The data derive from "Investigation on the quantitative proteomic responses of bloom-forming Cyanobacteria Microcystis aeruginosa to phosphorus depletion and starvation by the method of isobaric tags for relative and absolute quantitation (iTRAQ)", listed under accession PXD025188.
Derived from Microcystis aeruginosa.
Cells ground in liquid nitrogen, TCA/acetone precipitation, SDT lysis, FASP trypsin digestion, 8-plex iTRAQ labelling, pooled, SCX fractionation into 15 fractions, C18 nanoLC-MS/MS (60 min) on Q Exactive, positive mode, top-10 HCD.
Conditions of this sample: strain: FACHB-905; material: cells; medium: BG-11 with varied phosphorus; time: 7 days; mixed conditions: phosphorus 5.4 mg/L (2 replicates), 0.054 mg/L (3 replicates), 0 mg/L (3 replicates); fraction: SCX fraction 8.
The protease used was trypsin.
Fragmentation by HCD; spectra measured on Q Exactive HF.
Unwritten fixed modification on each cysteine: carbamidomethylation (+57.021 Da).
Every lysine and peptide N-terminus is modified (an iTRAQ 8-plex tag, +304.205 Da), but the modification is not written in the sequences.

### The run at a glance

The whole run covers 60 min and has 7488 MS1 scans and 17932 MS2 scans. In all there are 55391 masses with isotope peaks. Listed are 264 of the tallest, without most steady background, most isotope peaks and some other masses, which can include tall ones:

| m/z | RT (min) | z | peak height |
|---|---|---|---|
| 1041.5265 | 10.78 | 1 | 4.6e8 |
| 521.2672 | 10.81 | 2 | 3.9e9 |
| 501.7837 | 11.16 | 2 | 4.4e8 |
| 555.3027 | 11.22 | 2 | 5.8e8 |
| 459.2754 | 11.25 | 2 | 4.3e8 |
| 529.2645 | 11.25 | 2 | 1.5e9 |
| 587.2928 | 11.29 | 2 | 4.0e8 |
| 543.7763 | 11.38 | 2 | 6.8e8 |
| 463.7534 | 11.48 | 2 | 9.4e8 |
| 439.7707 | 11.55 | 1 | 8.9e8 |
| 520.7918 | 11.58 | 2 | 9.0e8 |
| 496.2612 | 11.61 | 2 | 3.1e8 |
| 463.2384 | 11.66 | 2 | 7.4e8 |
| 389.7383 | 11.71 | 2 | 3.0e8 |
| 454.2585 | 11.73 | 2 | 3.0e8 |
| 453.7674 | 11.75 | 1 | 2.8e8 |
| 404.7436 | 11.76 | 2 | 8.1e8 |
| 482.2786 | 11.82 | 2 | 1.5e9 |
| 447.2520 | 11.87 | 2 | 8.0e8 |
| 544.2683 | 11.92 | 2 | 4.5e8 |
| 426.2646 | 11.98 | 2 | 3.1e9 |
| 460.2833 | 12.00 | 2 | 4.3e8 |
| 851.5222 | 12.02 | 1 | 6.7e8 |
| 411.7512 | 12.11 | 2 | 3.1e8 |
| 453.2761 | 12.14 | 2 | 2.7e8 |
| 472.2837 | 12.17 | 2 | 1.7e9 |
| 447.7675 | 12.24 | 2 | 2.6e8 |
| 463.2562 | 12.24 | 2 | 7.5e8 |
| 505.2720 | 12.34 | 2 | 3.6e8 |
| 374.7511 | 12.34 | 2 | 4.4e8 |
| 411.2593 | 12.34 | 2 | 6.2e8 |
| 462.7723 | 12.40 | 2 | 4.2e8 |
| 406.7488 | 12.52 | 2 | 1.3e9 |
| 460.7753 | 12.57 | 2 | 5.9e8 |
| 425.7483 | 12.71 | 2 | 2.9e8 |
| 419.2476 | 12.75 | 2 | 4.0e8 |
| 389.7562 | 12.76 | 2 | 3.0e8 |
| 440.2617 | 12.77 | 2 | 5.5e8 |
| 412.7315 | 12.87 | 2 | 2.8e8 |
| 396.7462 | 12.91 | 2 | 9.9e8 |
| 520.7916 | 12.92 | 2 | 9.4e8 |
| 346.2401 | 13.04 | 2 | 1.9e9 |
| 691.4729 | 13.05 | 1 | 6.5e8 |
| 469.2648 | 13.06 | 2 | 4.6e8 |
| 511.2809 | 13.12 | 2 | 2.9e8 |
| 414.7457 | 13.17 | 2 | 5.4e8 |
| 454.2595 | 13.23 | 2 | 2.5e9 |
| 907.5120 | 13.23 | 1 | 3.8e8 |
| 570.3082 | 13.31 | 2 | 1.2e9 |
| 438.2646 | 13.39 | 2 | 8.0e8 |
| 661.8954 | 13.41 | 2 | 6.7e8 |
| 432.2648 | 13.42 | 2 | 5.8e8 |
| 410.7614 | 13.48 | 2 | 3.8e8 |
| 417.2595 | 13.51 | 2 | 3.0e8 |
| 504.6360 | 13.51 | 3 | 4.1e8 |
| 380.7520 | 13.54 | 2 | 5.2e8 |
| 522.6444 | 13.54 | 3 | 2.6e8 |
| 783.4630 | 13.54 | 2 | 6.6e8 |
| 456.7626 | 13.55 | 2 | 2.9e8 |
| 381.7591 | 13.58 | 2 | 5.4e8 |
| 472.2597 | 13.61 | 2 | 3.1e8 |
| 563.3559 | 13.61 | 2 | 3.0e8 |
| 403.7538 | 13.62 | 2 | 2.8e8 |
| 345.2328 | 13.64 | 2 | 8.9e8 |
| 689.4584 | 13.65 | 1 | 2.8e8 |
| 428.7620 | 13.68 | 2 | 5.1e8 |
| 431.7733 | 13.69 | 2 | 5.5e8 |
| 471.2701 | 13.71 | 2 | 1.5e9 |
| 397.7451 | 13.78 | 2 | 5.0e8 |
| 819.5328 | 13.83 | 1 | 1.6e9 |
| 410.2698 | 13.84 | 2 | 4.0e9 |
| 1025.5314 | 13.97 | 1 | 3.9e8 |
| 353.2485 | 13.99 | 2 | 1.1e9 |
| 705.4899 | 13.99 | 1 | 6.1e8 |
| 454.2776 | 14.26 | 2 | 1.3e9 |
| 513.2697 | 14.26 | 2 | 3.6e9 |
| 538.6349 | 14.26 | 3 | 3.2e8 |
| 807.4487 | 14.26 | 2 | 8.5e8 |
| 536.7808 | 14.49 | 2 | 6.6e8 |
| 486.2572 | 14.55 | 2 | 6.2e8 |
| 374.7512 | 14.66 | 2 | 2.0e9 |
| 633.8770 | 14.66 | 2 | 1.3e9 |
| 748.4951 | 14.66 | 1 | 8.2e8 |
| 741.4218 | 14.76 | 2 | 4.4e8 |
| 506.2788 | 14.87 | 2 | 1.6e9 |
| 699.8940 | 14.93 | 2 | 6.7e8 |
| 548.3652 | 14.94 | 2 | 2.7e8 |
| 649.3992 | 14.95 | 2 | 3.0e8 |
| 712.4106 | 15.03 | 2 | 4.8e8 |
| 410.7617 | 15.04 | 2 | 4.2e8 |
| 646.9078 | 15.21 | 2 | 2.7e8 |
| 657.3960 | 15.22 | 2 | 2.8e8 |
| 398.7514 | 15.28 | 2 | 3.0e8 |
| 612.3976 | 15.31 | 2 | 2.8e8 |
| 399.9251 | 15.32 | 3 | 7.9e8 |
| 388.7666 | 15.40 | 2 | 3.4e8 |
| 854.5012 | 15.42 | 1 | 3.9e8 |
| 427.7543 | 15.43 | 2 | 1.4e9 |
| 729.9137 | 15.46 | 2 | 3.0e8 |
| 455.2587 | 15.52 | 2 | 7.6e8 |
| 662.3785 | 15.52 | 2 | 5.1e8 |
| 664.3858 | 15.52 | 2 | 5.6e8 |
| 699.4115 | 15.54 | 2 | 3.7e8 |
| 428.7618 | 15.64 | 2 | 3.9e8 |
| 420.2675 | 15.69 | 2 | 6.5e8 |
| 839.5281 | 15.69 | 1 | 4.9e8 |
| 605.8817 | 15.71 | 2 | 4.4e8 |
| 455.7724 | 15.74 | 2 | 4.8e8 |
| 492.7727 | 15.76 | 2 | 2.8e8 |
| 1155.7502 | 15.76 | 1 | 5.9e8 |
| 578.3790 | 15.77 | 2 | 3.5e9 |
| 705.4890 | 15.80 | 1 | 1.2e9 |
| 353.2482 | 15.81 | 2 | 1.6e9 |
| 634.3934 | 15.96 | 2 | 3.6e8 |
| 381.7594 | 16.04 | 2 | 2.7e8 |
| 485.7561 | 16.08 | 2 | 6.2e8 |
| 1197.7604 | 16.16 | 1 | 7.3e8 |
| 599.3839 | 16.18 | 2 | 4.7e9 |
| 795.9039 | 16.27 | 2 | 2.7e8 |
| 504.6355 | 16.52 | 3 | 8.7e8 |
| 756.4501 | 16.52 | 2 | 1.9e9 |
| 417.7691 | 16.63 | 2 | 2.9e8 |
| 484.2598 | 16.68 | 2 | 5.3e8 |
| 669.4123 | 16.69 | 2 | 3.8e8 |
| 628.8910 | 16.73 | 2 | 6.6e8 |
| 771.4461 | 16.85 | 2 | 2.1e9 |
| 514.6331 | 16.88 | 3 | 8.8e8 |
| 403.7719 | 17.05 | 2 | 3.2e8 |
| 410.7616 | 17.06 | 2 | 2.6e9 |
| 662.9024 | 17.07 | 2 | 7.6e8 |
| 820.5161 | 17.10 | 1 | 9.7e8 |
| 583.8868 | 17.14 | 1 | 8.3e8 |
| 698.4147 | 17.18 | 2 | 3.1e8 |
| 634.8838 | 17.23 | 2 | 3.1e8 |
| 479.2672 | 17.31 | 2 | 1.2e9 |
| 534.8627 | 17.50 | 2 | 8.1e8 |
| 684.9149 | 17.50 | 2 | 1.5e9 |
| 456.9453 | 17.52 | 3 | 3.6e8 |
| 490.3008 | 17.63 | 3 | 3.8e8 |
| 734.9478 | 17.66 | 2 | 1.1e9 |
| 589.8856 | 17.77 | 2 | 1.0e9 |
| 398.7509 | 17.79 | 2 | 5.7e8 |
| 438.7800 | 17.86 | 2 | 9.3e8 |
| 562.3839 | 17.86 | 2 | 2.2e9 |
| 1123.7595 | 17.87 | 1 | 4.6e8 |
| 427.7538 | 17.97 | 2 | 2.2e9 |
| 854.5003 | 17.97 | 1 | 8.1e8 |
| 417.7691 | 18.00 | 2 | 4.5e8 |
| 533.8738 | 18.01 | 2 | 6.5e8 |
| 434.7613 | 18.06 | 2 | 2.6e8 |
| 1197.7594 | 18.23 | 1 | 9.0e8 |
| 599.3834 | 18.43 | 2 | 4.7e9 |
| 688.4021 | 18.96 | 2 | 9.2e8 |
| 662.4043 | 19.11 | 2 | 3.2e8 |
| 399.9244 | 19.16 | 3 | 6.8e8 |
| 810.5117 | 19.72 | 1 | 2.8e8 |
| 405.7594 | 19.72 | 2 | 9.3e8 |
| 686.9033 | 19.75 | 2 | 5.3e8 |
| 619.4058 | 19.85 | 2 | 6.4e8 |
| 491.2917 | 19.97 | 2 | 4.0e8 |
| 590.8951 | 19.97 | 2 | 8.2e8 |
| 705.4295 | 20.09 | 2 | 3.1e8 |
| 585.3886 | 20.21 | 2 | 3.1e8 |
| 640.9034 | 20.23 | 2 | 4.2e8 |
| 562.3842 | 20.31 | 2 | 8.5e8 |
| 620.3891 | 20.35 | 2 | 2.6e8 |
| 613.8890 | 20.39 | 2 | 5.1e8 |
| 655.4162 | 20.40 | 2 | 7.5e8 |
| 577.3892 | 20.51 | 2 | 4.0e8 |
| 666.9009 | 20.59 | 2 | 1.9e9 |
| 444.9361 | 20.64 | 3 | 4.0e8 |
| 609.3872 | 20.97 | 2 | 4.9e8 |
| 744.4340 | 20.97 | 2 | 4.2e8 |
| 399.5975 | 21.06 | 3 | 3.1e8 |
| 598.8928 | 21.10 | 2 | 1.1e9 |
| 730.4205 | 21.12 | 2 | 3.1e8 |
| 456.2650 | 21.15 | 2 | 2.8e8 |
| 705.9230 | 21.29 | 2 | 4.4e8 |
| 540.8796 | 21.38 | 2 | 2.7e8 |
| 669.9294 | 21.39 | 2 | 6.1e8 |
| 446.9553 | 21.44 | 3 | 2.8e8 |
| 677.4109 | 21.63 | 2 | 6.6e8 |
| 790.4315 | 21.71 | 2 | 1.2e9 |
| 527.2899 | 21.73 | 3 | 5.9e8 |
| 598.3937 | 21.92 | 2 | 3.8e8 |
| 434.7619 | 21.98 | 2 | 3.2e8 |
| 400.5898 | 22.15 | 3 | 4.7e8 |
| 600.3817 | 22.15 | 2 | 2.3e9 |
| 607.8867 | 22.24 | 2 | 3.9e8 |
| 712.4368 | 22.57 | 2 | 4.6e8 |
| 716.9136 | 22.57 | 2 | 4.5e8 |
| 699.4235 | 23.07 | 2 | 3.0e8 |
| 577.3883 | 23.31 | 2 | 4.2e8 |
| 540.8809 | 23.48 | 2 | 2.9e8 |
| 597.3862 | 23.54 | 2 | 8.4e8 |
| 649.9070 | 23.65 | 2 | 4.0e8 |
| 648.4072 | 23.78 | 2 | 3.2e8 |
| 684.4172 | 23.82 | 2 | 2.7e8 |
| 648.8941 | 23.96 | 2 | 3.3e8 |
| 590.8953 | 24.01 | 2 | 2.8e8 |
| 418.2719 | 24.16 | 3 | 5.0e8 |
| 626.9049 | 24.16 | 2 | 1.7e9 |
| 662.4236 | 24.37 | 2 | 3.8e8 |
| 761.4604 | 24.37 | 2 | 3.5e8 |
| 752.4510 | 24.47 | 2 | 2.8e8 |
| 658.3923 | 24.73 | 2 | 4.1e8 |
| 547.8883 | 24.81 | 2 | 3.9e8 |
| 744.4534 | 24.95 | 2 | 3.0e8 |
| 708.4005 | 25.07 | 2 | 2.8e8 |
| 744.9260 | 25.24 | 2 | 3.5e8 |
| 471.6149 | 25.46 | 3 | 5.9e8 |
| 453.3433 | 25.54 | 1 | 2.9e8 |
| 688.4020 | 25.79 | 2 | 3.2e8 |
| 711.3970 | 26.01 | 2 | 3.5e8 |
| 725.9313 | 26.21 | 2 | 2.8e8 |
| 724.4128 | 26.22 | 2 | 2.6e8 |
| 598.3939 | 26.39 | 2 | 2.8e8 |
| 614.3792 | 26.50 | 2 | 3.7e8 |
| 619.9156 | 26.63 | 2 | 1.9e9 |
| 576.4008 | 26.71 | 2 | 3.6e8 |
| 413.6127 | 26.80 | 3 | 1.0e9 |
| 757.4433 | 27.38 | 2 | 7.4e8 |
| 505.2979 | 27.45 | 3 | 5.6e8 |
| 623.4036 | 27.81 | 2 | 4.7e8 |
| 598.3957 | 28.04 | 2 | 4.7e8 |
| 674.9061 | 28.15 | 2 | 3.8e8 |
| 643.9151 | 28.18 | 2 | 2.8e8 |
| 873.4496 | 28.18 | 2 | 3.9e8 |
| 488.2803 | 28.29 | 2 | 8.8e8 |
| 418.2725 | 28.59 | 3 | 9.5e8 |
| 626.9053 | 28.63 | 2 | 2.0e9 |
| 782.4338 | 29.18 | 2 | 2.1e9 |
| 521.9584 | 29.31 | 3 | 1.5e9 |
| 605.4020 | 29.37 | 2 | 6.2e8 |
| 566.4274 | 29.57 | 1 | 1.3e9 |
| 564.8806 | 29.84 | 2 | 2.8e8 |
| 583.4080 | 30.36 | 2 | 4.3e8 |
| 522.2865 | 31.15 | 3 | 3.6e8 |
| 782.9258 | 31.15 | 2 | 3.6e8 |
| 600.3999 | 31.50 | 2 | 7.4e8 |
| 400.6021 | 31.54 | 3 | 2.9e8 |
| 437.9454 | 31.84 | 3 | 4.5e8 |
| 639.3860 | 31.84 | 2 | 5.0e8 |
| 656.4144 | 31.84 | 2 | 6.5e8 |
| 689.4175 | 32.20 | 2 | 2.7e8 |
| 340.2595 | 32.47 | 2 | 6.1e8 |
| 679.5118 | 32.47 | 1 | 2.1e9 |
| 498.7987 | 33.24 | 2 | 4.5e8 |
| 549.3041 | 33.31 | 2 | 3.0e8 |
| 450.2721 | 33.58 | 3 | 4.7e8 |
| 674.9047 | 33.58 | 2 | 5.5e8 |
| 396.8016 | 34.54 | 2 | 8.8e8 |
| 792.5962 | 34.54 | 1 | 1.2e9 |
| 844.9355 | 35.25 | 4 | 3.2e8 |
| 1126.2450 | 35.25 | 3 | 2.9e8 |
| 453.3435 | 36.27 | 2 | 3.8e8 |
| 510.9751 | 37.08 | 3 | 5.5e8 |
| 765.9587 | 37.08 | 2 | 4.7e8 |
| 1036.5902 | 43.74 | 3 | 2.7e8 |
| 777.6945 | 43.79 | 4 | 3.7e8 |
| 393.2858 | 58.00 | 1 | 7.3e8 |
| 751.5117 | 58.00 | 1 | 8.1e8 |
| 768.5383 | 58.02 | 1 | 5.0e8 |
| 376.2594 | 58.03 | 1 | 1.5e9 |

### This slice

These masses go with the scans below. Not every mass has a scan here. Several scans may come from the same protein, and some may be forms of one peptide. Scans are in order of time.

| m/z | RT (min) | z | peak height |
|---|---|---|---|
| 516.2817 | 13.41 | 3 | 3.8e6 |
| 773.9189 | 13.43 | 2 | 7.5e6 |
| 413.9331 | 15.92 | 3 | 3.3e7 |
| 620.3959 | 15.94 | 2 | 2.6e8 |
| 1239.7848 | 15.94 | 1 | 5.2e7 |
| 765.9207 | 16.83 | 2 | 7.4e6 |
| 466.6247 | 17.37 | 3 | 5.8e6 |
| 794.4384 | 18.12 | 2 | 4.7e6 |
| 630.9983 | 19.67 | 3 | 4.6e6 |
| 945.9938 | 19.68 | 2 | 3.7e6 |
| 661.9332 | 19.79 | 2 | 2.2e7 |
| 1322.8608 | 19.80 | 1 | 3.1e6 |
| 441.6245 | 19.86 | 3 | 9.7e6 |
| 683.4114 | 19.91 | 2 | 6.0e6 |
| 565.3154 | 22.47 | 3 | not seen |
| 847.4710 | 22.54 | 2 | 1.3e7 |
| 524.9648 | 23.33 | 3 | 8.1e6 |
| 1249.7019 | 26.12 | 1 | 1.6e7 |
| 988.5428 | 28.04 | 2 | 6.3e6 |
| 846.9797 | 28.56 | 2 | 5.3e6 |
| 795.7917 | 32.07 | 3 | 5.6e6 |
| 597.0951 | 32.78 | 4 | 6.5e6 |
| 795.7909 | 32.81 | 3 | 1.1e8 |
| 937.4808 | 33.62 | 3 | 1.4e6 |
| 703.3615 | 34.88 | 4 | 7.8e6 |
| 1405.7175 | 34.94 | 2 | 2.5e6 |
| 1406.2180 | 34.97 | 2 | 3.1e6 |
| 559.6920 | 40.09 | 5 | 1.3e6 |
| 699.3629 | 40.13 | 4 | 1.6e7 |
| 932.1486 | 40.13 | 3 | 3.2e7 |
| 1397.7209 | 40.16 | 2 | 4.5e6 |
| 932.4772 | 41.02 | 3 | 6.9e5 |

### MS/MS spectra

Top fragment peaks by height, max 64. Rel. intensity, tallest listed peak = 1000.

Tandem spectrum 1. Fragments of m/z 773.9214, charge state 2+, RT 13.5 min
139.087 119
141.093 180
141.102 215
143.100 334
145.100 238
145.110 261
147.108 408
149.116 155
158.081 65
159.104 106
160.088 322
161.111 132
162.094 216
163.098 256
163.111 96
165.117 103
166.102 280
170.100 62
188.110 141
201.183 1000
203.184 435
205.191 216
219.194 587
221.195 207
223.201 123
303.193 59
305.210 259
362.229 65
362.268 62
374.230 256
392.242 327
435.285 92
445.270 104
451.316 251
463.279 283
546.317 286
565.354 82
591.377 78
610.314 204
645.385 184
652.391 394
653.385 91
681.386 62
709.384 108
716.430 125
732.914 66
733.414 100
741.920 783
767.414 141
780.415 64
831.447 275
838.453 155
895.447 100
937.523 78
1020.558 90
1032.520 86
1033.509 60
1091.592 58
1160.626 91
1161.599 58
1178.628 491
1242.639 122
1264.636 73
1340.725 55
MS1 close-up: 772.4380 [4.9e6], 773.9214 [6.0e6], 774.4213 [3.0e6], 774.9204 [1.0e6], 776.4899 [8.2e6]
Candidates, best first:
- SAM(+15.99)VADSNK (confidence 99%)
Annotation:
451.316,y1 +K
565.354,y2 +N
652.391,y3 +S
767.414,y4 +D
838.453,y5 +A
937.523,y6 +V
392.242,b1 +S
463.279,b2 +A
610.314,b3 +M(+15.99)
709.384,b4 +V
780.415,b5 +A
895.447,b6 +D
1020.558,y7-CH4SO
1091.592,y8-CH4SO
445.270,b2-H2O
546.317,b3-CH4SO
645.385,b4-CH4SO
831.447,b6-CH4SO
1032.520,b8-CH4SO
435.285,a2
681.386,a4
741.920,parent-CH4SO²⁺
305.210,tag ion

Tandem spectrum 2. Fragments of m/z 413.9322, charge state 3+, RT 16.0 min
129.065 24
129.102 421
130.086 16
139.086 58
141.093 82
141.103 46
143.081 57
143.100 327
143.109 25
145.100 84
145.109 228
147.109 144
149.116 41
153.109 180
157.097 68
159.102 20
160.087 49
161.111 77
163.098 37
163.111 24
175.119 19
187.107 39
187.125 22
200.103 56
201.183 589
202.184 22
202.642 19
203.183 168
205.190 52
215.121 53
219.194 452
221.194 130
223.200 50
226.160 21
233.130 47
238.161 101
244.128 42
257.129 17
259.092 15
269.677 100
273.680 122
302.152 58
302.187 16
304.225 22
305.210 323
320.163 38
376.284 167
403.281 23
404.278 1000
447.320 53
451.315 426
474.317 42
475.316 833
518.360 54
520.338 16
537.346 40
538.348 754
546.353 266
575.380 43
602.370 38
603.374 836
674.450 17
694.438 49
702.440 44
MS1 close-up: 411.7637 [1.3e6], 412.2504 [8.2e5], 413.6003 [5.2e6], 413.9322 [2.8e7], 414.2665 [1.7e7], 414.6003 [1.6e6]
Candidates, best first:
- VAAGVSK (confidence 98%)
Annotation:
451.315,y1 +K
226.160,y1²⁺
538.348,y2 +S
269.677,y2²⁺
694.438,y4 +GV
404.278,b1 +V
475.316,b2 +A
546.353,b3 +A
603.374,b4 +G
702.440,b5 +V
520.338,y2-H2O
376.284,a1
447.320,a2
518.360,a3
575.380,a4
674.450,a5
129.065,int. AG
129.102,int. GV-CO
143.081,int. AA
157.097,int. GV
187.107,int. VS
200.103,int. AAG
244.128,int. GVS
305.210,tag ion

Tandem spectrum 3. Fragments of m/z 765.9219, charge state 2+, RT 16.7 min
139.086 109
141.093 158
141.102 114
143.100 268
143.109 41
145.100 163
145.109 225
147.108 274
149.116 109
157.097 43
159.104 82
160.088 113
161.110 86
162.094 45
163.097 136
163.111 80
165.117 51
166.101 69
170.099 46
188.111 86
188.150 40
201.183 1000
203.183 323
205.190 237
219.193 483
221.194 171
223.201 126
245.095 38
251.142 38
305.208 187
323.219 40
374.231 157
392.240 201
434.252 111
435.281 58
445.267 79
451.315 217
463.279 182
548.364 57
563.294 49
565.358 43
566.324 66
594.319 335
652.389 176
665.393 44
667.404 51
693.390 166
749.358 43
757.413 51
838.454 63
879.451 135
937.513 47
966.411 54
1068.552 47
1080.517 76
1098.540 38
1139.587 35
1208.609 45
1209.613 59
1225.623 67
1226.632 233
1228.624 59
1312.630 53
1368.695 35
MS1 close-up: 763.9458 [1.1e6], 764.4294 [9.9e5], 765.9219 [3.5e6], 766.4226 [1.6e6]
Relative to scan 1, the neutral mass is about 16.00 Da lighter. Recurring here: scan 1's b1, b2, y1, y2, y3, y5 and y6. Shifted by that mass: that scan's b3 to 594.319, b4 to 693.390, b6 to 879.451.
Candidates, best first:
- SAMVADSNK (confidence 99%)
Annotation:
451.315,y1 +K
565.358,y2 +N
652.389,y3 +S
838.454,y5 +AD
937.513,y6 +V
1068.552,y7 +M
1139.587,y8 +A
392.240,b1 +S
463.279,b2 +A
594.319,b3 +M
693.390,b4 +V
879.451,b6 +AD
1080.517,b8 +SN
445.267,b2-H2O
435.281,a2
566.324,a3
665.393,a4
757.413,parent-NH3²⁺
305.208,tag ion

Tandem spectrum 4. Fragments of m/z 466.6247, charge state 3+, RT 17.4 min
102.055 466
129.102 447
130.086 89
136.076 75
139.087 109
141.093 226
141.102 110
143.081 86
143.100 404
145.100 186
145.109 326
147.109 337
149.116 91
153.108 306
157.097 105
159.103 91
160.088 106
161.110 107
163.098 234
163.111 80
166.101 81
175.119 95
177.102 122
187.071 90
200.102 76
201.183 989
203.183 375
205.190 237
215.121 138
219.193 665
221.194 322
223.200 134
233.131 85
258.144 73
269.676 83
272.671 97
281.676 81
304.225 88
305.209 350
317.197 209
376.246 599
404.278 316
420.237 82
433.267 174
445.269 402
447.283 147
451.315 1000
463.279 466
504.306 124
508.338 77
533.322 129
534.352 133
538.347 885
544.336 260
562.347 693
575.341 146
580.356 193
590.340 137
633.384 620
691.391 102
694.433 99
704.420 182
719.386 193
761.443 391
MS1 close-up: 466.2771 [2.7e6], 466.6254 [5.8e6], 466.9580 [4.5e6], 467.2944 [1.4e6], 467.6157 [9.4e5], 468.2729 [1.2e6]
Against scan 2, the neutral mass is about 158.08 Da heavier. Recurring here: scan 2's y1, y2, y2²⁺ and y4. Moved by the same mass: that scan's b1 to 562.347 (b3 here), b2 to 633.384 (b4 here), b3 to 704.420 (b5 here), b4 to 761.443 (b6 here).
Candidates, best first:
- ASVAAGVSK (confidence 99%)
Annotation:
451.315,y1 +K
538.347,y2 +S
269.676,y2²⁺
694.433,y4 +GV
376.246,b1 +A
463.279,b2 +S
562.347,b3 +V
633.384,b4 +A
704.420,b5 +A
761.443,b6 +G
445.269,b2-H2O
544.336,b3-H2O
534.352,a3
200.102,int. AAG
258.144,int. SVA
305.209,tag ion

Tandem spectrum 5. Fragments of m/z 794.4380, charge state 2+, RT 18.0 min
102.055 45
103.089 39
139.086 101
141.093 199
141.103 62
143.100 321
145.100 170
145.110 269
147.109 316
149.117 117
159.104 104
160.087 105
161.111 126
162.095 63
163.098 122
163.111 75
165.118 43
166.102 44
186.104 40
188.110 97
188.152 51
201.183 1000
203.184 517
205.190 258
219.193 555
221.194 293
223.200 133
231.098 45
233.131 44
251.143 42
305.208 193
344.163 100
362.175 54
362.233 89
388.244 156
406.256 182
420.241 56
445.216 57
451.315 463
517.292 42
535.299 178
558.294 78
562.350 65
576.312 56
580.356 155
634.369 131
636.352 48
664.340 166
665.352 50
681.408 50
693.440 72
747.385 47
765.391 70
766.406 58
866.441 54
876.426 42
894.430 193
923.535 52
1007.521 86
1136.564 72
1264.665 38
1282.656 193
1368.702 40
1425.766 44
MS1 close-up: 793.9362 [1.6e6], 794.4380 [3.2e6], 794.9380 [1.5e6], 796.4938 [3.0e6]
Candidates, best first:
- TEETELEK selected as M+1 (confidence 99%)
Annotation:
451.315,y1 +K
580.356,y2 +E
693.440,y3 +L
923.535,y5 +TE
406.256,b1 +T
535.299,b2 +E
664.340,b3 +E
765.391,b4 +T
894.430,b5 +E
1007.521,b6 +L
1136.564,b7 +E
562.350,y2-H2O
517.292,b2-H2O
747.385,b4-H2O
876.426,b5-H2O
636.352,a3
866.441,a5
102.055,imm(E)
305.208,tag ion

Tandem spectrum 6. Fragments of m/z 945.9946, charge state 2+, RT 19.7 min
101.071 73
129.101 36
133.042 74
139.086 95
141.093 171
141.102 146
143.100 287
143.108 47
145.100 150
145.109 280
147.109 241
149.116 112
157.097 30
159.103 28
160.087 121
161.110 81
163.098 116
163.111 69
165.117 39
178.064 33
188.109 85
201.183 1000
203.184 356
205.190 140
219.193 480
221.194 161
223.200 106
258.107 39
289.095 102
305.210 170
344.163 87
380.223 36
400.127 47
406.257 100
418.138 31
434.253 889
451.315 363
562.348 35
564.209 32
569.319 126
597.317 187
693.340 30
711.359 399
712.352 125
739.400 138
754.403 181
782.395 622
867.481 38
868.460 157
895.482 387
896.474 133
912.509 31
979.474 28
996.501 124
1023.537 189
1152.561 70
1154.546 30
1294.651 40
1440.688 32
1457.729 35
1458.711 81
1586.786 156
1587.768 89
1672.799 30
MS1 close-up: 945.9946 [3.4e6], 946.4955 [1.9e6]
Candidates, best first:
- EYNAIQECQK (confidence 99%)
Annotation:
451.315,y1 +K
739.400,y3 +CQ
996.501,y5 +QE
1294.651,y8 +NAI
1457.729,y9 +Y
434.253,b1 +E
597.317,b2 +Y
711.359,b3 +N
782.395,b4 +A
895.482,b5 +I
1023.537,b6 +Q
562.348,y2-NH3
979.474,y5-NH3
693.340,b3-H2O
406.257,a1
569.319,a2
754.403,a4
867.481,a5
400.127,int. QEC-H2O
418.138,int. QEC
101.071,imm(Q)
133.042,imm(C(cam))
305.210,tag ion

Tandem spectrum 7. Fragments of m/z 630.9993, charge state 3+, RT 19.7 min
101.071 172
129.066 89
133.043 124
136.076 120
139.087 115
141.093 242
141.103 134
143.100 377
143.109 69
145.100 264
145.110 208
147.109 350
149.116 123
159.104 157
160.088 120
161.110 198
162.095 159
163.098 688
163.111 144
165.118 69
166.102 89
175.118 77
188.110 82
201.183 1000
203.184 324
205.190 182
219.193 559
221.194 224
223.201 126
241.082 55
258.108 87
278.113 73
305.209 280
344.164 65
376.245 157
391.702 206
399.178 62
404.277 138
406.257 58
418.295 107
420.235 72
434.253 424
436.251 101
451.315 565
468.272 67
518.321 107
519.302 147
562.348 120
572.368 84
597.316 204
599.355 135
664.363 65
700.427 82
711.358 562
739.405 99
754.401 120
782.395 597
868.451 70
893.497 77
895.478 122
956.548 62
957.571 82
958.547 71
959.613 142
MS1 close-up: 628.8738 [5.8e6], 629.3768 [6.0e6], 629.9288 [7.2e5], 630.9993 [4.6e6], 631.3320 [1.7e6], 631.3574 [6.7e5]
Same neutral mass as scan 6, in a different charge state and at about the same time. The peaks in common include scan 6's b1, b2, b3, b4, b5, y1 and y3.
Candidates, best first:
- EYNAIQECQK (confidence 99%)
Annotation:
451.315,y1 +K
739.405,y3 +CQ
868.451,y4 +E
434.253,b1 +E
597.316,b2 +Y
711.358,b3 +N
782.395,b4 +A
895.478,b5 +I
562.348,y2-NH3
406.257,a1
754.401,a4
101.071,imm(Q)
133.043,imm(C(cam))
136.076,imm(Y)
305.209,tag ion

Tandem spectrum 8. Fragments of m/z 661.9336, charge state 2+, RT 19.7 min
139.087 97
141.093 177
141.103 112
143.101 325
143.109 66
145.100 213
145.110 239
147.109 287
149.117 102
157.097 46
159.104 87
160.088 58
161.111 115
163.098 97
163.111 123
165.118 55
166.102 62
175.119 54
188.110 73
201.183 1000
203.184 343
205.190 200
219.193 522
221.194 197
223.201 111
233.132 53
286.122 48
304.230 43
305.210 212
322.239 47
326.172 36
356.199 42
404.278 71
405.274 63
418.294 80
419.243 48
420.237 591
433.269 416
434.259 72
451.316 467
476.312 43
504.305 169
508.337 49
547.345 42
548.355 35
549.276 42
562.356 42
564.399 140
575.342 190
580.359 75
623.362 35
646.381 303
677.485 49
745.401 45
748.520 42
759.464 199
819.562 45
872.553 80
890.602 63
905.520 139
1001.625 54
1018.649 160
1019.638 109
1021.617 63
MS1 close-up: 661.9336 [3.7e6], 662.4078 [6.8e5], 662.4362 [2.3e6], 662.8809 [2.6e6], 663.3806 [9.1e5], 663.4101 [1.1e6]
Candidates, best first:
- QAAAIIK (confidence 99%)
Annotation:
451.316,y1 +K
564.399,y2 +I
677.485,y3 +I
748.520,y4 +A
819.562,y5 +A
890.602,y6 +A
433.269,b1 +Q
504.305,b2 +A
575.342,b3 +A
646.381,b4 +A
759.464,b5 +I
872.553,b6 +I
405.274,a1
476.312,a2
547.345,a3
305.210,tag ion

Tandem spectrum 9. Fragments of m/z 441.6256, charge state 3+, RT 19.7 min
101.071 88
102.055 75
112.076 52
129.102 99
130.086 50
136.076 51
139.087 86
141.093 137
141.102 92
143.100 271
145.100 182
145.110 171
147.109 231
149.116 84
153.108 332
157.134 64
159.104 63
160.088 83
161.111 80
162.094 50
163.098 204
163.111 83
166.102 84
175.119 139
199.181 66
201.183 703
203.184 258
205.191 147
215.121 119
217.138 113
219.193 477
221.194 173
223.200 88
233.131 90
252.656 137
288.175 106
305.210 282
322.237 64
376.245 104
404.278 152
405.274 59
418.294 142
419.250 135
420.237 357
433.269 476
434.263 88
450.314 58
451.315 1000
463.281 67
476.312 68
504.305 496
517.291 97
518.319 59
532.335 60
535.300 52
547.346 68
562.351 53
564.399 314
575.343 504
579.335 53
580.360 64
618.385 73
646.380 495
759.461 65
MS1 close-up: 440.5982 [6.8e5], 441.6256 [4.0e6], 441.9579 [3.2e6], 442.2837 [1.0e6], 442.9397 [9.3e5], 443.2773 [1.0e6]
The same neutral mass as scan 8, at another charge and at about the same time. The peaks in common include that scan's b1, b2, b3, b4, b5, y1 and y2.
Candidates, best first:
- QAAAIIK (confidence 99%)
Annotation:
451.315,y1 +K
564.399,y2 +I
433.269,b1 +Q
504.305,b2 +A
575.343,b3 +A
646.380,b4 +A
759.461,b5 +I
405.274,a1
476.312,a2
547.346,a3
618.385,a4
101.071,imm(Q)
305.210,tag ion

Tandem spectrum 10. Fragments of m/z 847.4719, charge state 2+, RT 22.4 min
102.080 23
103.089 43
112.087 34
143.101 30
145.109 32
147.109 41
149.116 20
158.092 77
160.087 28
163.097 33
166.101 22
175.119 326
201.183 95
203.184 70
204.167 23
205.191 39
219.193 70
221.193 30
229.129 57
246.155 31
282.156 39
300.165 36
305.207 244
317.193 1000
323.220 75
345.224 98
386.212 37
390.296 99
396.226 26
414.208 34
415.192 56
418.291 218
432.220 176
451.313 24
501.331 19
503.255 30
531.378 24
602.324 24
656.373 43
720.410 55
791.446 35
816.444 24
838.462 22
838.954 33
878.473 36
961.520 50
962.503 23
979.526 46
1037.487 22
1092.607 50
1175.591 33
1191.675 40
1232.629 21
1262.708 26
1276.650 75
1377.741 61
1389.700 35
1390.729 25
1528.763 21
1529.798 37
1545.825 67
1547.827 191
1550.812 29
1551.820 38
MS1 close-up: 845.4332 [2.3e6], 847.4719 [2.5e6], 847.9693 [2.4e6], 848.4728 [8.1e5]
Candidates, best first:
- ITSNASTIVAN(+0.98)AAR (confidence 99%)
Annotation:
175.119,y1 +R
246.155,y2 +A
317.193,y3 +A
432.220,y4 +N(+0.98)
503.255,y5 +A
602.324,y6 +V
816.444,y8 +TI
1175.591,y12
1276.650,y13 +T
418.291,b1 +I
720.410,b4 +TSN
791.446,b5 +A
878.473,b6 +S
979.526,b7 +T
1092.607,b8 +I
1191.675,b9 +V
1262.708,b10 +A
1377.741,b11 +N(+0.98)
158.092,y1-NH3
229.129,y2-NH3
300.165,y3-NH3
414.208,y4-H2O
415.192,y4-NH3
501.331,b2-H2O
961.520,b7-H2O
962.503,b7-NH3
390.296,a1
838.462,parent-H2O²⁺
838.954,parent-NH3²⁺
112.087,imm(R-NH3)

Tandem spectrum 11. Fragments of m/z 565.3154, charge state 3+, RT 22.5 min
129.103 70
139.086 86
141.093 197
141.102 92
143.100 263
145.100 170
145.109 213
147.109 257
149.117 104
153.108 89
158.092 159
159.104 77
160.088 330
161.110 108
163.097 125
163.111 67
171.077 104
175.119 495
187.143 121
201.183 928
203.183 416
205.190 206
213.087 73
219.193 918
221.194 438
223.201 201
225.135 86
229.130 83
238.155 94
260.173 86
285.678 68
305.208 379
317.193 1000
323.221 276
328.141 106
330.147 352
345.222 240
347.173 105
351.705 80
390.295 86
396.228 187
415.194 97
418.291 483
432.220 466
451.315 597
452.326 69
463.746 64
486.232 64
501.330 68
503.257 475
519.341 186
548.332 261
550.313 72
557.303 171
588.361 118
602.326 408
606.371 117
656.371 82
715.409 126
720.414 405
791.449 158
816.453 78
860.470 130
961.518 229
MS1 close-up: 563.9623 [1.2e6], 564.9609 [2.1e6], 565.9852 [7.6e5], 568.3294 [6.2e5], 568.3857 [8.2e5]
The same neutral mass as scan 10, in a different charge state and at about the same time. Shared peaks include scan 10's b4, b5, y1, y3, y4, y5, y6 and y8.
Candidates, best first:
- ITSNASTIVAN(+0.98)AAR (confidence 99%)
Annotation:
175.119,y1 +R
317.193,y3 +AA
432.220,y4 +N(+0.98)
503.257,y5 +A
602.326,y6 +V
715.409,y7 +I
816.453,y8 +T
418.291,b1 +I
519.341,b2 +T
606.371,b3 +S
720.414,b4 +N
791.449,b5 +A
158.092,y1-NH3
229.130,y2-NH3
415.194,y4-NH3
486.232,y5-NH3
501.330,b2-H2O
588.361,b3-H2O
860.470,b6-H2O
961.518,b7-H2O
390.295,a1

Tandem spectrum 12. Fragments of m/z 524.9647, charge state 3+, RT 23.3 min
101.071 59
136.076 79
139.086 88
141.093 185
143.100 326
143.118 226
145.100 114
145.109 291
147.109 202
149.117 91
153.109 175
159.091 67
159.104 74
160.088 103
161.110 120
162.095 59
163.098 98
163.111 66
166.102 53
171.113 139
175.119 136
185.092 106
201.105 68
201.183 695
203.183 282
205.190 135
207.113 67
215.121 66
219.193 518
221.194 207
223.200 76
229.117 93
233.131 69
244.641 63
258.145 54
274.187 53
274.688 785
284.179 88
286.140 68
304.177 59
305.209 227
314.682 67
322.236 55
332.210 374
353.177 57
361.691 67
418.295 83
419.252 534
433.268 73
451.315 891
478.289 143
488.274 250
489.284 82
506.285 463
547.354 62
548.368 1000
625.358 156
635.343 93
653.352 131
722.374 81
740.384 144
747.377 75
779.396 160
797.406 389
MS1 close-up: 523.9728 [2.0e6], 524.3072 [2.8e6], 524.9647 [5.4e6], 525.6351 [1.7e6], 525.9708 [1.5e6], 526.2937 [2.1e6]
Candidates, best first:
- NSFSGIDPK (confidence 99%)
Annotation:
451.315,y1 +K
548.368,y2 +P
274.688,y2²⁺
419.252,b1 +N
506.285,b2 +S
653.352,b3 +F
740.384,b4 +S
797.406,b5 +G
488.274,b2-H2O
635.343,b3-H2O
722.374,b4-H2O
779.396,b5-H2O
478.289,a2
625.358,a3
143.118,int. GI-CO
171.113,int. GI
229.117,int. ID
258.145,int. SGI
286.140,int. GID
305.209,tag ion

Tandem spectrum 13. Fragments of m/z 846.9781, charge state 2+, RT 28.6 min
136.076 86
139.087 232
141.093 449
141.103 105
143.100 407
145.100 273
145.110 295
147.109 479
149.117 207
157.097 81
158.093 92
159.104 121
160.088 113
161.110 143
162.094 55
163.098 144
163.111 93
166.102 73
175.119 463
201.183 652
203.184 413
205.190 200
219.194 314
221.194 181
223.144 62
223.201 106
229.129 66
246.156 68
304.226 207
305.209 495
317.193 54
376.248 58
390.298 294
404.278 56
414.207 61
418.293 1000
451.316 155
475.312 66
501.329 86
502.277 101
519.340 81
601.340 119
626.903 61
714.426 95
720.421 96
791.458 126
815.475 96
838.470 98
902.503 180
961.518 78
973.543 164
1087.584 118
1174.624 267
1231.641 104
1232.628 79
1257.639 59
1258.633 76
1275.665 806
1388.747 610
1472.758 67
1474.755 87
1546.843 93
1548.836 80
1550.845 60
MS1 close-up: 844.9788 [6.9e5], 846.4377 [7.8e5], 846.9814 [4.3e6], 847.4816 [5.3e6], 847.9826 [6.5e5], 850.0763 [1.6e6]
Against scan 11, this peptide measures about 0.98 Da lighter. The peaks in common include scan 11's b1, b2, b4, b5, y1 and y3. Moved by the same mass: that scan's y5 to 502.277, y6 to 601.340, y7 to 714.426, y8 to 815.475.
Candidates, best first:
- ITSNASTIVANAAR (confidence 99%)
Annotation:
175.119,y1 +R
246.156,y2 +A
317.193,y3 +A
502.277,y5 +AN
601.340,y6 +V
714.426,y7 +I
815.475,y8 +T
902.503,y9 +S
973.543,y10 +A
1087.584,y11 +N
1174.624,y12 +S
1275.665,y13 +T
418.293,b1 +I
519.340,b2 +T
720.421,b4 +SN
791.458,b5 +A
158.093,y1-NH3
229.129,y2-NH3
414.207,y4-NH3
1257.639,y13-H2O
1258.633,y13-NH3
501.329,b2-H2O
961.518,b7-H2O
390.298,a1
838.470,parent-NH3²⁺

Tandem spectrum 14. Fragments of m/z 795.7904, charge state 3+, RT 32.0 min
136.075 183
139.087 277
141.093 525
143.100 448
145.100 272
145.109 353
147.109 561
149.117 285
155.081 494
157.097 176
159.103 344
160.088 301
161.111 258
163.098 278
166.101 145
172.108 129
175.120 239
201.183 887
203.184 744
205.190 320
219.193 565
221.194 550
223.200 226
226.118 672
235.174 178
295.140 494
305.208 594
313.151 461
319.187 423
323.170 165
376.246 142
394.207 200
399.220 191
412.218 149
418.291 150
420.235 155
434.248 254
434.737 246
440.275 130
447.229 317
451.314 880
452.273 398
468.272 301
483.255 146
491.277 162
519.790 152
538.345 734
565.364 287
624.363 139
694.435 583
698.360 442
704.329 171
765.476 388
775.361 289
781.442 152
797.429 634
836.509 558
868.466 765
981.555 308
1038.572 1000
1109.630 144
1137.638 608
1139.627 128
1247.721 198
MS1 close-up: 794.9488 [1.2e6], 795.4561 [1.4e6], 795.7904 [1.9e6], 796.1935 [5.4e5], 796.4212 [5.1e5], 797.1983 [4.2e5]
Candidates, best first:
- ETYVALGVPGASVAAGVSK selected as M+1 (confidence 99%)
Annotation:
451.314,y1 +K
538.345,y2 +S
694.435,y4 +GV
765.476,y5 +A
836.509,y6 +A
1247.721,y11
624.363,y11²⁺
434.248,b1 +E
698.360,b3 +TY
797.429,b4 +V
868.466,b5 +A
981.555,b6 +L
1038.572,b7 +G
1137.638,b8 +V
226.118,int. PGA
313.151,int. PGAS
412.218,int. PGASV
483.255,int. PGASVA
136.075,imm(Y)

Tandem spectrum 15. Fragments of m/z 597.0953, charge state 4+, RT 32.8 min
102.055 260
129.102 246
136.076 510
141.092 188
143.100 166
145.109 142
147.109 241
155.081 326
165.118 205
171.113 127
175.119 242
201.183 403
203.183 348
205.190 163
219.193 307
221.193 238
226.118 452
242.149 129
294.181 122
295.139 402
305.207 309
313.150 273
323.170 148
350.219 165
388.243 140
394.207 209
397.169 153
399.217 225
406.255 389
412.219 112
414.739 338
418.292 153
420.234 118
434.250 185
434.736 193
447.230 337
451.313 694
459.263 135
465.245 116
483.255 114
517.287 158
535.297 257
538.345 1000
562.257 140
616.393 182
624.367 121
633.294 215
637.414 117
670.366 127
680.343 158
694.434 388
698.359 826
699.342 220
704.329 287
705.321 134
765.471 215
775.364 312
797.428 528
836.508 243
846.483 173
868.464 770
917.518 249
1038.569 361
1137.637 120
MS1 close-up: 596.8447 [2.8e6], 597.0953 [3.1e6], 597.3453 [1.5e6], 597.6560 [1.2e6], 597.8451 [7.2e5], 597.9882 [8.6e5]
Candidates, best first:
- ETYVALGVPGASVAAGVSK selected as M+1 (confidence 99%)
Annotation:
451.313,y1 +K
538.345,y2 +S
637.414,y3 +V
694.434,y4 +G
765.471,y5 +A
836.508,y6 +A
624.367,y11²⁺
434.250,b1 +E
535.297,b2 +T
698.359,b3 +Y
797.428,b4 +V
868.464,b5 +A
1038.569,b7 +LG
1137.637,b8 +V
517.287,b2-H2O
680.343,b3-H2O
406.255,a1
670.366,a3
155.081,int. PG
171.113,int. VA
226.118,int. PGA
242.149,int. ALG
313.150,int. PGAS
412.219,int. PGASV
483.255,int. PGASVA
102.055,imm(E)
136.076,imm(Y)
305.207,tag ion

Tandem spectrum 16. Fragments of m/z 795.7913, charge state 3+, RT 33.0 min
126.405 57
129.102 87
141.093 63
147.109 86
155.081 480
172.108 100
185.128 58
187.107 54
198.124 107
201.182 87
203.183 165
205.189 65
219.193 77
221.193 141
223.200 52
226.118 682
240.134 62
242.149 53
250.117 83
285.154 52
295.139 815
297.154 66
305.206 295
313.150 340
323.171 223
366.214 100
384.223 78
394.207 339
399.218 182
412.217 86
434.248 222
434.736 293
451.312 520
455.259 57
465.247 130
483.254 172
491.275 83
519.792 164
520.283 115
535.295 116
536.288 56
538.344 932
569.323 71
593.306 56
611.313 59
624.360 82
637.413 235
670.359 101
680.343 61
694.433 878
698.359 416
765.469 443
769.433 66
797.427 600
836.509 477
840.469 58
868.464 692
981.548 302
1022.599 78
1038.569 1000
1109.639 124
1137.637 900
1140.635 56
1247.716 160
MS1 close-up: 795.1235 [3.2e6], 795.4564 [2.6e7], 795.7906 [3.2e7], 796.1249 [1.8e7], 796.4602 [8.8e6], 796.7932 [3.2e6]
Candidates, best first:
- ETYVALGVPGASVAAGVSK selected as M+1 (confidence 99%)
Annotation:
451.312,y1 +K
538.344,y2 +S
637.413,y3 +V
694.433,y4 +G
765.469,y5 +A
836.509,y6 +A
1022.599,y8 +SV
1247.716,y11 +PGA
624.360,y11²⁺
434.248,b1 +E
535.295,b2 +T
698.359,b3 +Y
797.427,b4 +V
868.464,b5 +A
981.548,b6 +L
1038.569,b7 +G
1137.637,b8 +V
680.343,b3-H2O
670.359,a3
769.433,a4
840.469,a5
1109.639,a8
155.081,int. PG
185.128,int. AL
187.107,int. SV
226.118,int. PGA
242.149,int. ALG
313.150,int. PGAS
412.217,int. PGASV
483.254,int. PGASVA

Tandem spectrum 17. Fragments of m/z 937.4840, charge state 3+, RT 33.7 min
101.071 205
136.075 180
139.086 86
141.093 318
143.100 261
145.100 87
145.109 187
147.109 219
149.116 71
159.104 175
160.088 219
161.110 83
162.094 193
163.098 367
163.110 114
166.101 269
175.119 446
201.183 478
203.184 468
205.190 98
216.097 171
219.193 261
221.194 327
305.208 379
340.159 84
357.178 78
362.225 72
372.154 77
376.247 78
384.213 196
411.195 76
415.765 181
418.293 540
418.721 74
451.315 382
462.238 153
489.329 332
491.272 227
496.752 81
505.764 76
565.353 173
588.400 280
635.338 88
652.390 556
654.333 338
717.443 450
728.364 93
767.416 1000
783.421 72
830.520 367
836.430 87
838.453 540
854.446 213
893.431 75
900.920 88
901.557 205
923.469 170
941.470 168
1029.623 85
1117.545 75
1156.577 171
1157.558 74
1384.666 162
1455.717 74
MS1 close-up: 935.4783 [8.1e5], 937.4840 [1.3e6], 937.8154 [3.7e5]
Compared with scan 1, this peptide measures about 1263.60 Da heavier. Recurring here: scan 1's y1, y2, y3 and y5.
Candidates, best first:
- GEYLSSSQLDALSAM(+15.99)VADSNK (confidence 99%)
Annotation:
451.315,y1 +K
565.353,y2 +N
652.390,y3 +S
384.213,y4²⁺ +D
838.453,y5 +A
362.225,b1 +G
491.272,b2 +E
654.333,b3 +Y
767.416,b4 +L
854.446,b5 +S
941.470,b6 +S
1156.577,b8 +SQ
1384.666,b10 +LD
1455.717,b11 +A
836.430,b5-H2O
923.469,b6-H2O
101.071,imm(Q)
136.075,imm(Y)
305.208,tag ion

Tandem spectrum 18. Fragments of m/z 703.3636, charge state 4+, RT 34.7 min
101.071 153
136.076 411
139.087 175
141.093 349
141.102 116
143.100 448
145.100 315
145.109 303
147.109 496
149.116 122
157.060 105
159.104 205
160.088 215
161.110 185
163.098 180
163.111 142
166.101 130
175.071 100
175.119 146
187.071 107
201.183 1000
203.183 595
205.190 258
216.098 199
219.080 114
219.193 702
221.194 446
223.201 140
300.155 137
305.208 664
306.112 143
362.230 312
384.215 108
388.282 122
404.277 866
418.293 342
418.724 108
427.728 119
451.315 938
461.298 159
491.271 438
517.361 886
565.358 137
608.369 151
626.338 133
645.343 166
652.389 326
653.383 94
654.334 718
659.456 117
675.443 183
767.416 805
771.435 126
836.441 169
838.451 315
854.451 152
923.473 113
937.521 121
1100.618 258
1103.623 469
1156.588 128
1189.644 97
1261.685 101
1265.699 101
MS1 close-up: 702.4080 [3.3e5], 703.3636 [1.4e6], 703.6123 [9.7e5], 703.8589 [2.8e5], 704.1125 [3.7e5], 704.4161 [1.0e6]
Same neutral mass as scan 17, at another charge. Shared peaks include scan 17's b4, b5, b8, y1, y2, y3, y4²⁺ and y5.
Candidates, best first:
- GEYLSSSQLDALSAM(+15.99)VADSNK (confidence 99%)
Annotation:
451.315,y1 +K
565.358,y2 +N
652.389,y3 +S
384.215,y4²⁺ +D
838.451,y5 +A
937.521,y6 +V
362.230,b1 +G
491.271,b2 +E
654.334,b3 +Y
767.416,b4 +L
854.451,b5 +S
1156.588,b8 +SSQ
836.441,b5-H2O
923.473,b6-H2O
626.338,a3
300.155,int. LDA
306.112,int. SAM(+15.99)
101.071,imm(Q)
136.076,imm(Y)
305.208,tag ion

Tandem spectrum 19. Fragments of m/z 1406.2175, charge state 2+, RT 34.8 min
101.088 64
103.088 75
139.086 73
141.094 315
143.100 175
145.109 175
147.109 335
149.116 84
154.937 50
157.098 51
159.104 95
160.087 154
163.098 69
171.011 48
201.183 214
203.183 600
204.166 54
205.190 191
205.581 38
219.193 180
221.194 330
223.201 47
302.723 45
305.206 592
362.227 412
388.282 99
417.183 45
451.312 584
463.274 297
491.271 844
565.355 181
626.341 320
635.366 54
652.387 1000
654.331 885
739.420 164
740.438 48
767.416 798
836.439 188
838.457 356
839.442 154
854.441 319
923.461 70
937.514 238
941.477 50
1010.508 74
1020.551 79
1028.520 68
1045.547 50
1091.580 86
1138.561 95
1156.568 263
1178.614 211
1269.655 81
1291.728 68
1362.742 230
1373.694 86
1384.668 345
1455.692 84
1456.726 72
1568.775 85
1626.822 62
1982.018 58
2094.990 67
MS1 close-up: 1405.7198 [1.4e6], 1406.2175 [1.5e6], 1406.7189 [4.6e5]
Candidates, best first:
- GEYLSSSQLDALSAM(+15.99)VADSNK selected as M+1 (confidence 99%)
Annotation:
451.312,y1 +K
565.355,y2 +N
652.387,y3 +S
838.457,y5 +AD
937.514,y6 +V
362.227,b1 +G
491.271,b2 +E
654.331,b3 +Y
767.416,b4 +L
854.441,b5 +S
941.477,b6 +S
1028.520,b7 +S
1156.568,b8 +Q
1269.655,b9 +L
1384.668,b10 +D
1455.692,b11 +A
1568.775,b12 +L
635.366,y3-NH3
1020.551,y7-CH4SO
1178.614,y9-CH4SO
1362.742,y11-CH4SO
836.439,b5-H2O
923.461,b6-H2O
1010.508,b7-H2O
1138.561,b8-H2O
463.274,a2
626.341,a3
739.420,a4

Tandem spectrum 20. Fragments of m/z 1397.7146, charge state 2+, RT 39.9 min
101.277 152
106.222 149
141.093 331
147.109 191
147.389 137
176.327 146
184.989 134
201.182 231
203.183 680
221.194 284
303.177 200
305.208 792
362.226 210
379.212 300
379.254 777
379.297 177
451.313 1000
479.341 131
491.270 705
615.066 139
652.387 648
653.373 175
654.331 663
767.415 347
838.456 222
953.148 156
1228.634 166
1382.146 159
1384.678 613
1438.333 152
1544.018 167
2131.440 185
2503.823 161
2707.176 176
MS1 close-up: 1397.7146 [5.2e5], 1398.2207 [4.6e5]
Compared with scan 18, this peptide measures about 16.01 Da lighter. The peaks in common include scan 18's b1, b2, b3, b4, y1, y3 and y5.
Candidates, best first:
- GEYLSSSQLDALSAMVADSNK (confidence 90%)
Annotation:
451.313,y1 +K
652.387,y3 +SN
838.456,y5 +AD
362.226,b1 +G
491.270,b2 +E
654.331,b3 +Y
767.415,b4 +L
1384.678,b10
305.208,tag ion

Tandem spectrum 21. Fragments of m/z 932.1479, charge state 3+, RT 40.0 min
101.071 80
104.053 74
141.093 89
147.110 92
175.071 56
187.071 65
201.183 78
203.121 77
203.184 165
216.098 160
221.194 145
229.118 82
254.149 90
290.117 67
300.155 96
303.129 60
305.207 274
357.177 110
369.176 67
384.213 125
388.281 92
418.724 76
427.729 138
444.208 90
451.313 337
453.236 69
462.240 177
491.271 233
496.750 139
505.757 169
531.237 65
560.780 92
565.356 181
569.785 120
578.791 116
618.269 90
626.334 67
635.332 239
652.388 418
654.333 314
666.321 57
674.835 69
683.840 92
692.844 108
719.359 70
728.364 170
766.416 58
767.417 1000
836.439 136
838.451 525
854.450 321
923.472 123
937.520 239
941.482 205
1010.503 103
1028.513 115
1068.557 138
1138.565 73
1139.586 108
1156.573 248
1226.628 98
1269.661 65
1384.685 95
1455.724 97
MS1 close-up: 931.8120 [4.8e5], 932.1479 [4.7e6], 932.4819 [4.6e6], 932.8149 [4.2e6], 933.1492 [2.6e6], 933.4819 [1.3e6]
The same neutral mass as scan 20, in a different charge state and at about the same time. Recurring here: scan 20's b2, b3, b4, b10, y1, y3 and y5.
Candidates, best first:
- GEYLSSSQLDALSAMVADSNK (confidence 99%)
Annotation:
451.313,y1 +K
565.356,y2 +N
652.388,y3 +S
384.213,y4²⁺ +D
838.451,y5 +A
937.520,y6 +V
1068.557,y7 +M
1139.586,y8 +A
1226.628,y9 +S
491.271,b2 +GE
654.333,b3 +Y
767.417,b4 +L
854.450,b5 +S
941.482,b6 +S
1028.513,b7 +S
1156.573,b8 +Q
1269.661,b9 +L
1384.685,b10 +D
1455.724,b11 +A
836.439,b5-H2O
923.472,b6-H2O
1010.503,b7-H2O
1138.565,b8-H2O
626.334,a3
175.071,int. SS
187.071,int. DA
216.098,int. SQ
229.118,int. LD
290.117,int. SAM
300.155,int. LDA
303.129,int. SSQ
357.177,int. QLD
444.208,int. SQLD
101.071,imm(Q)
104.053,imm(M)

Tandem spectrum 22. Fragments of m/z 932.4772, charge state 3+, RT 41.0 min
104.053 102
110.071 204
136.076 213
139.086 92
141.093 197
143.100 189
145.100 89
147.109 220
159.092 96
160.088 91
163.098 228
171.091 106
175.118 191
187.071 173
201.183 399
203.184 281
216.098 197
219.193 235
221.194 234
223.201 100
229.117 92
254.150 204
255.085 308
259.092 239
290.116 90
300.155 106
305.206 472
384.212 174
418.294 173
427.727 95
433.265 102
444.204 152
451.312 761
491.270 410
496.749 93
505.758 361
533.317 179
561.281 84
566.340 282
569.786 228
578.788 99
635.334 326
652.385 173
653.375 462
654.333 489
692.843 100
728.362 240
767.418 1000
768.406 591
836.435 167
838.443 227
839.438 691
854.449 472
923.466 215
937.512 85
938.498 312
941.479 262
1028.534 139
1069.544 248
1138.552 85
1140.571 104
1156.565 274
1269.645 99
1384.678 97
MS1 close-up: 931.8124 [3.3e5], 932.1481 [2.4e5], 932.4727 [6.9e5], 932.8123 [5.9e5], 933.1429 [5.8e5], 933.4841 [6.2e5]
Relative to scan 21, the neutral mass is about 0.99 Da heavier. Shared peaks include that scan's b3, b4, b5, b6, b8, b9, b10 and y1. Moved by the same mass: that scan's y2 to 566.340, y3 to 653.375, y5 to 839.438, y6 to 938.498, y7 to 1069.544.
Candidates, best first:
- GEYLSSSQLDALSAMVADSN(+0.98)K (confidence 99%)
Annotation:
451.312,y1 +K
566.340,y2 +N(+0.98)
653.375,y3 +S
768.406,y4 +D
839.438,y5 +A
938.498,y6 +V
1069.544,y7 +M
1140.571,y8 +A
491.270,b2 +GE
654.333,b3 +Y
767.418,b4 +L
854.449,b5 +S
941.479,b6 +S
1156.565,b8 +SQ
1269.645,b9 +L
1384.678,b10 +D
836.435,b5-H2O
923.466,b6-H2O
1138.552,b8-H2O
187.071,int. DA
216.098,int. SQ
229.117,int. LD
290.116,int. SAM
444.204,int. SQLD
104.053,imm(M)
136.076,imm(Y)

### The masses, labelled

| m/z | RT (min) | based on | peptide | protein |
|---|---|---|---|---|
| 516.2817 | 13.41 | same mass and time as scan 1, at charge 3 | SAM(+15.99)VADSNK | cpcB1 |
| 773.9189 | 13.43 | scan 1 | SAM(+15.99)VADSNK | cpcB1 |
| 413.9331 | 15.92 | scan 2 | VAAGVSK | cpcB1 |
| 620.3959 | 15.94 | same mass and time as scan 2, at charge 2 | VAAGVSK | cpcB1 |
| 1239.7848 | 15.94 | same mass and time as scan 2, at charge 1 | VAAGVSK | cpcB1 |
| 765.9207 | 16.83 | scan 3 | SAMVADSNK | cpcB1 |
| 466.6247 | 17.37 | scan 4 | ASVAAGVSK | cpcB1 |
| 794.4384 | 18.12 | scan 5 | TEETELEK selected as M+1 | secA |
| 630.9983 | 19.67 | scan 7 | EYNAIQECQK | rpsB |
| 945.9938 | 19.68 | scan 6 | EYNAIQECQK | rpsB |
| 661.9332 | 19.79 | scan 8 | QAAAIIK | rpsB |
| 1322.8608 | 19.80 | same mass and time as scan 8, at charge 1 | QAAAIIK | rpsB |
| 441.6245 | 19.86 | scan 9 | QAAAIIK | rpsB |
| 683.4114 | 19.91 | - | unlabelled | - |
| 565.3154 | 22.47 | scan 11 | ITSNASTIVAN(+0.98)AAR | cpcB1 |
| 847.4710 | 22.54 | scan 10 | ITSNASTIVAN(+0.98)AAR | cpcB1 |
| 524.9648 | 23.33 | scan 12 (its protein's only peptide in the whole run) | NSFSGIDPK | Uncharacterized protein (B0JUP4) (rests on one peptide) |
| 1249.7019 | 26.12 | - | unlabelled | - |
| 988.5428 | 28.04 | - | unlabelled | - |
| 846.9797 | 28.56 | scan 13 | ITSNASTIVANAAR | cpcB1 |
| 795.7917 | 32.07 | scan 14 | ETYVALGVPGASVAAGVSK selected as M+1 | cpcB1 |
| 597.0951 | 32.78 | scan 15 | ETYVALGVPGASVAAGVSK selected as M+1 | cpcB1 |
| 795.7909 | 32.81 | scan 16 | ETYVALGVPGASVAAGVSK selected as M+1 | cpcB1 |
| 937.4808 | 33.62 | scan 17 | GEYLSSSQLDALSAM(+15.99)VADSNK | cpcB1 |
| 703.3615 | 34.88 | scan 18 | GEYLSSSQLDALSAM(+15.99)VADSNK | cpcB1 |
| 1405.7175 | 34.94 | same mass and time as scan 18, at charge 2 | GEYLSSSQLDALSAM(+15.99)VADSNK | cpcB1 |
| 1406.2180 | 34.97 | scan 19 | GEYLSSSQLDALSAM(+15.99)VADSNK selected as M+1 | cpcB1 |
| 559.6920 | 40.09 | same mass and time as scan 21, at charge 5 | GEYLSSSQLDALSAMVADSNK | cpcB1 |
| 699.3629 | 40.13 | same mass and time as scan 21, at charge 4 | GEYLSSSQLDALSAMVADSNK | cpcB1 |
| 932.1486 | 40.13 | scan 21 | GEYLSSSQLDALSAMVADSNK | cpcB1 |
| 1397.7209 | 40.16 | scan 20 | GEYLSSSQLDALSAMVADSNK | cpcB1 |
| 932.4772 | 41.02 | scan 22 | GEYLSSSQLDALSAMVADSN(+0.98)K | cpcB1 |

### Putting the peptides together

- Scans 1, 2, 3, 4, 10, 11, 13, 14, 15, 16, 17, 18, 19, 20, 21 and 22: 6 peptides of Phycocyanin beta subunit (cpcB1, B0JHB5). These scans cover residues 16-36, 44-57 and 115-133 of its 172 residues.
- Scans 6, 7, 8 and 9: 2 peptides of Small ribosomal subunit protein uS2 (rpsB, B0JTL2). These scans cover residues 75-81 and 169-178 of its 265 residues.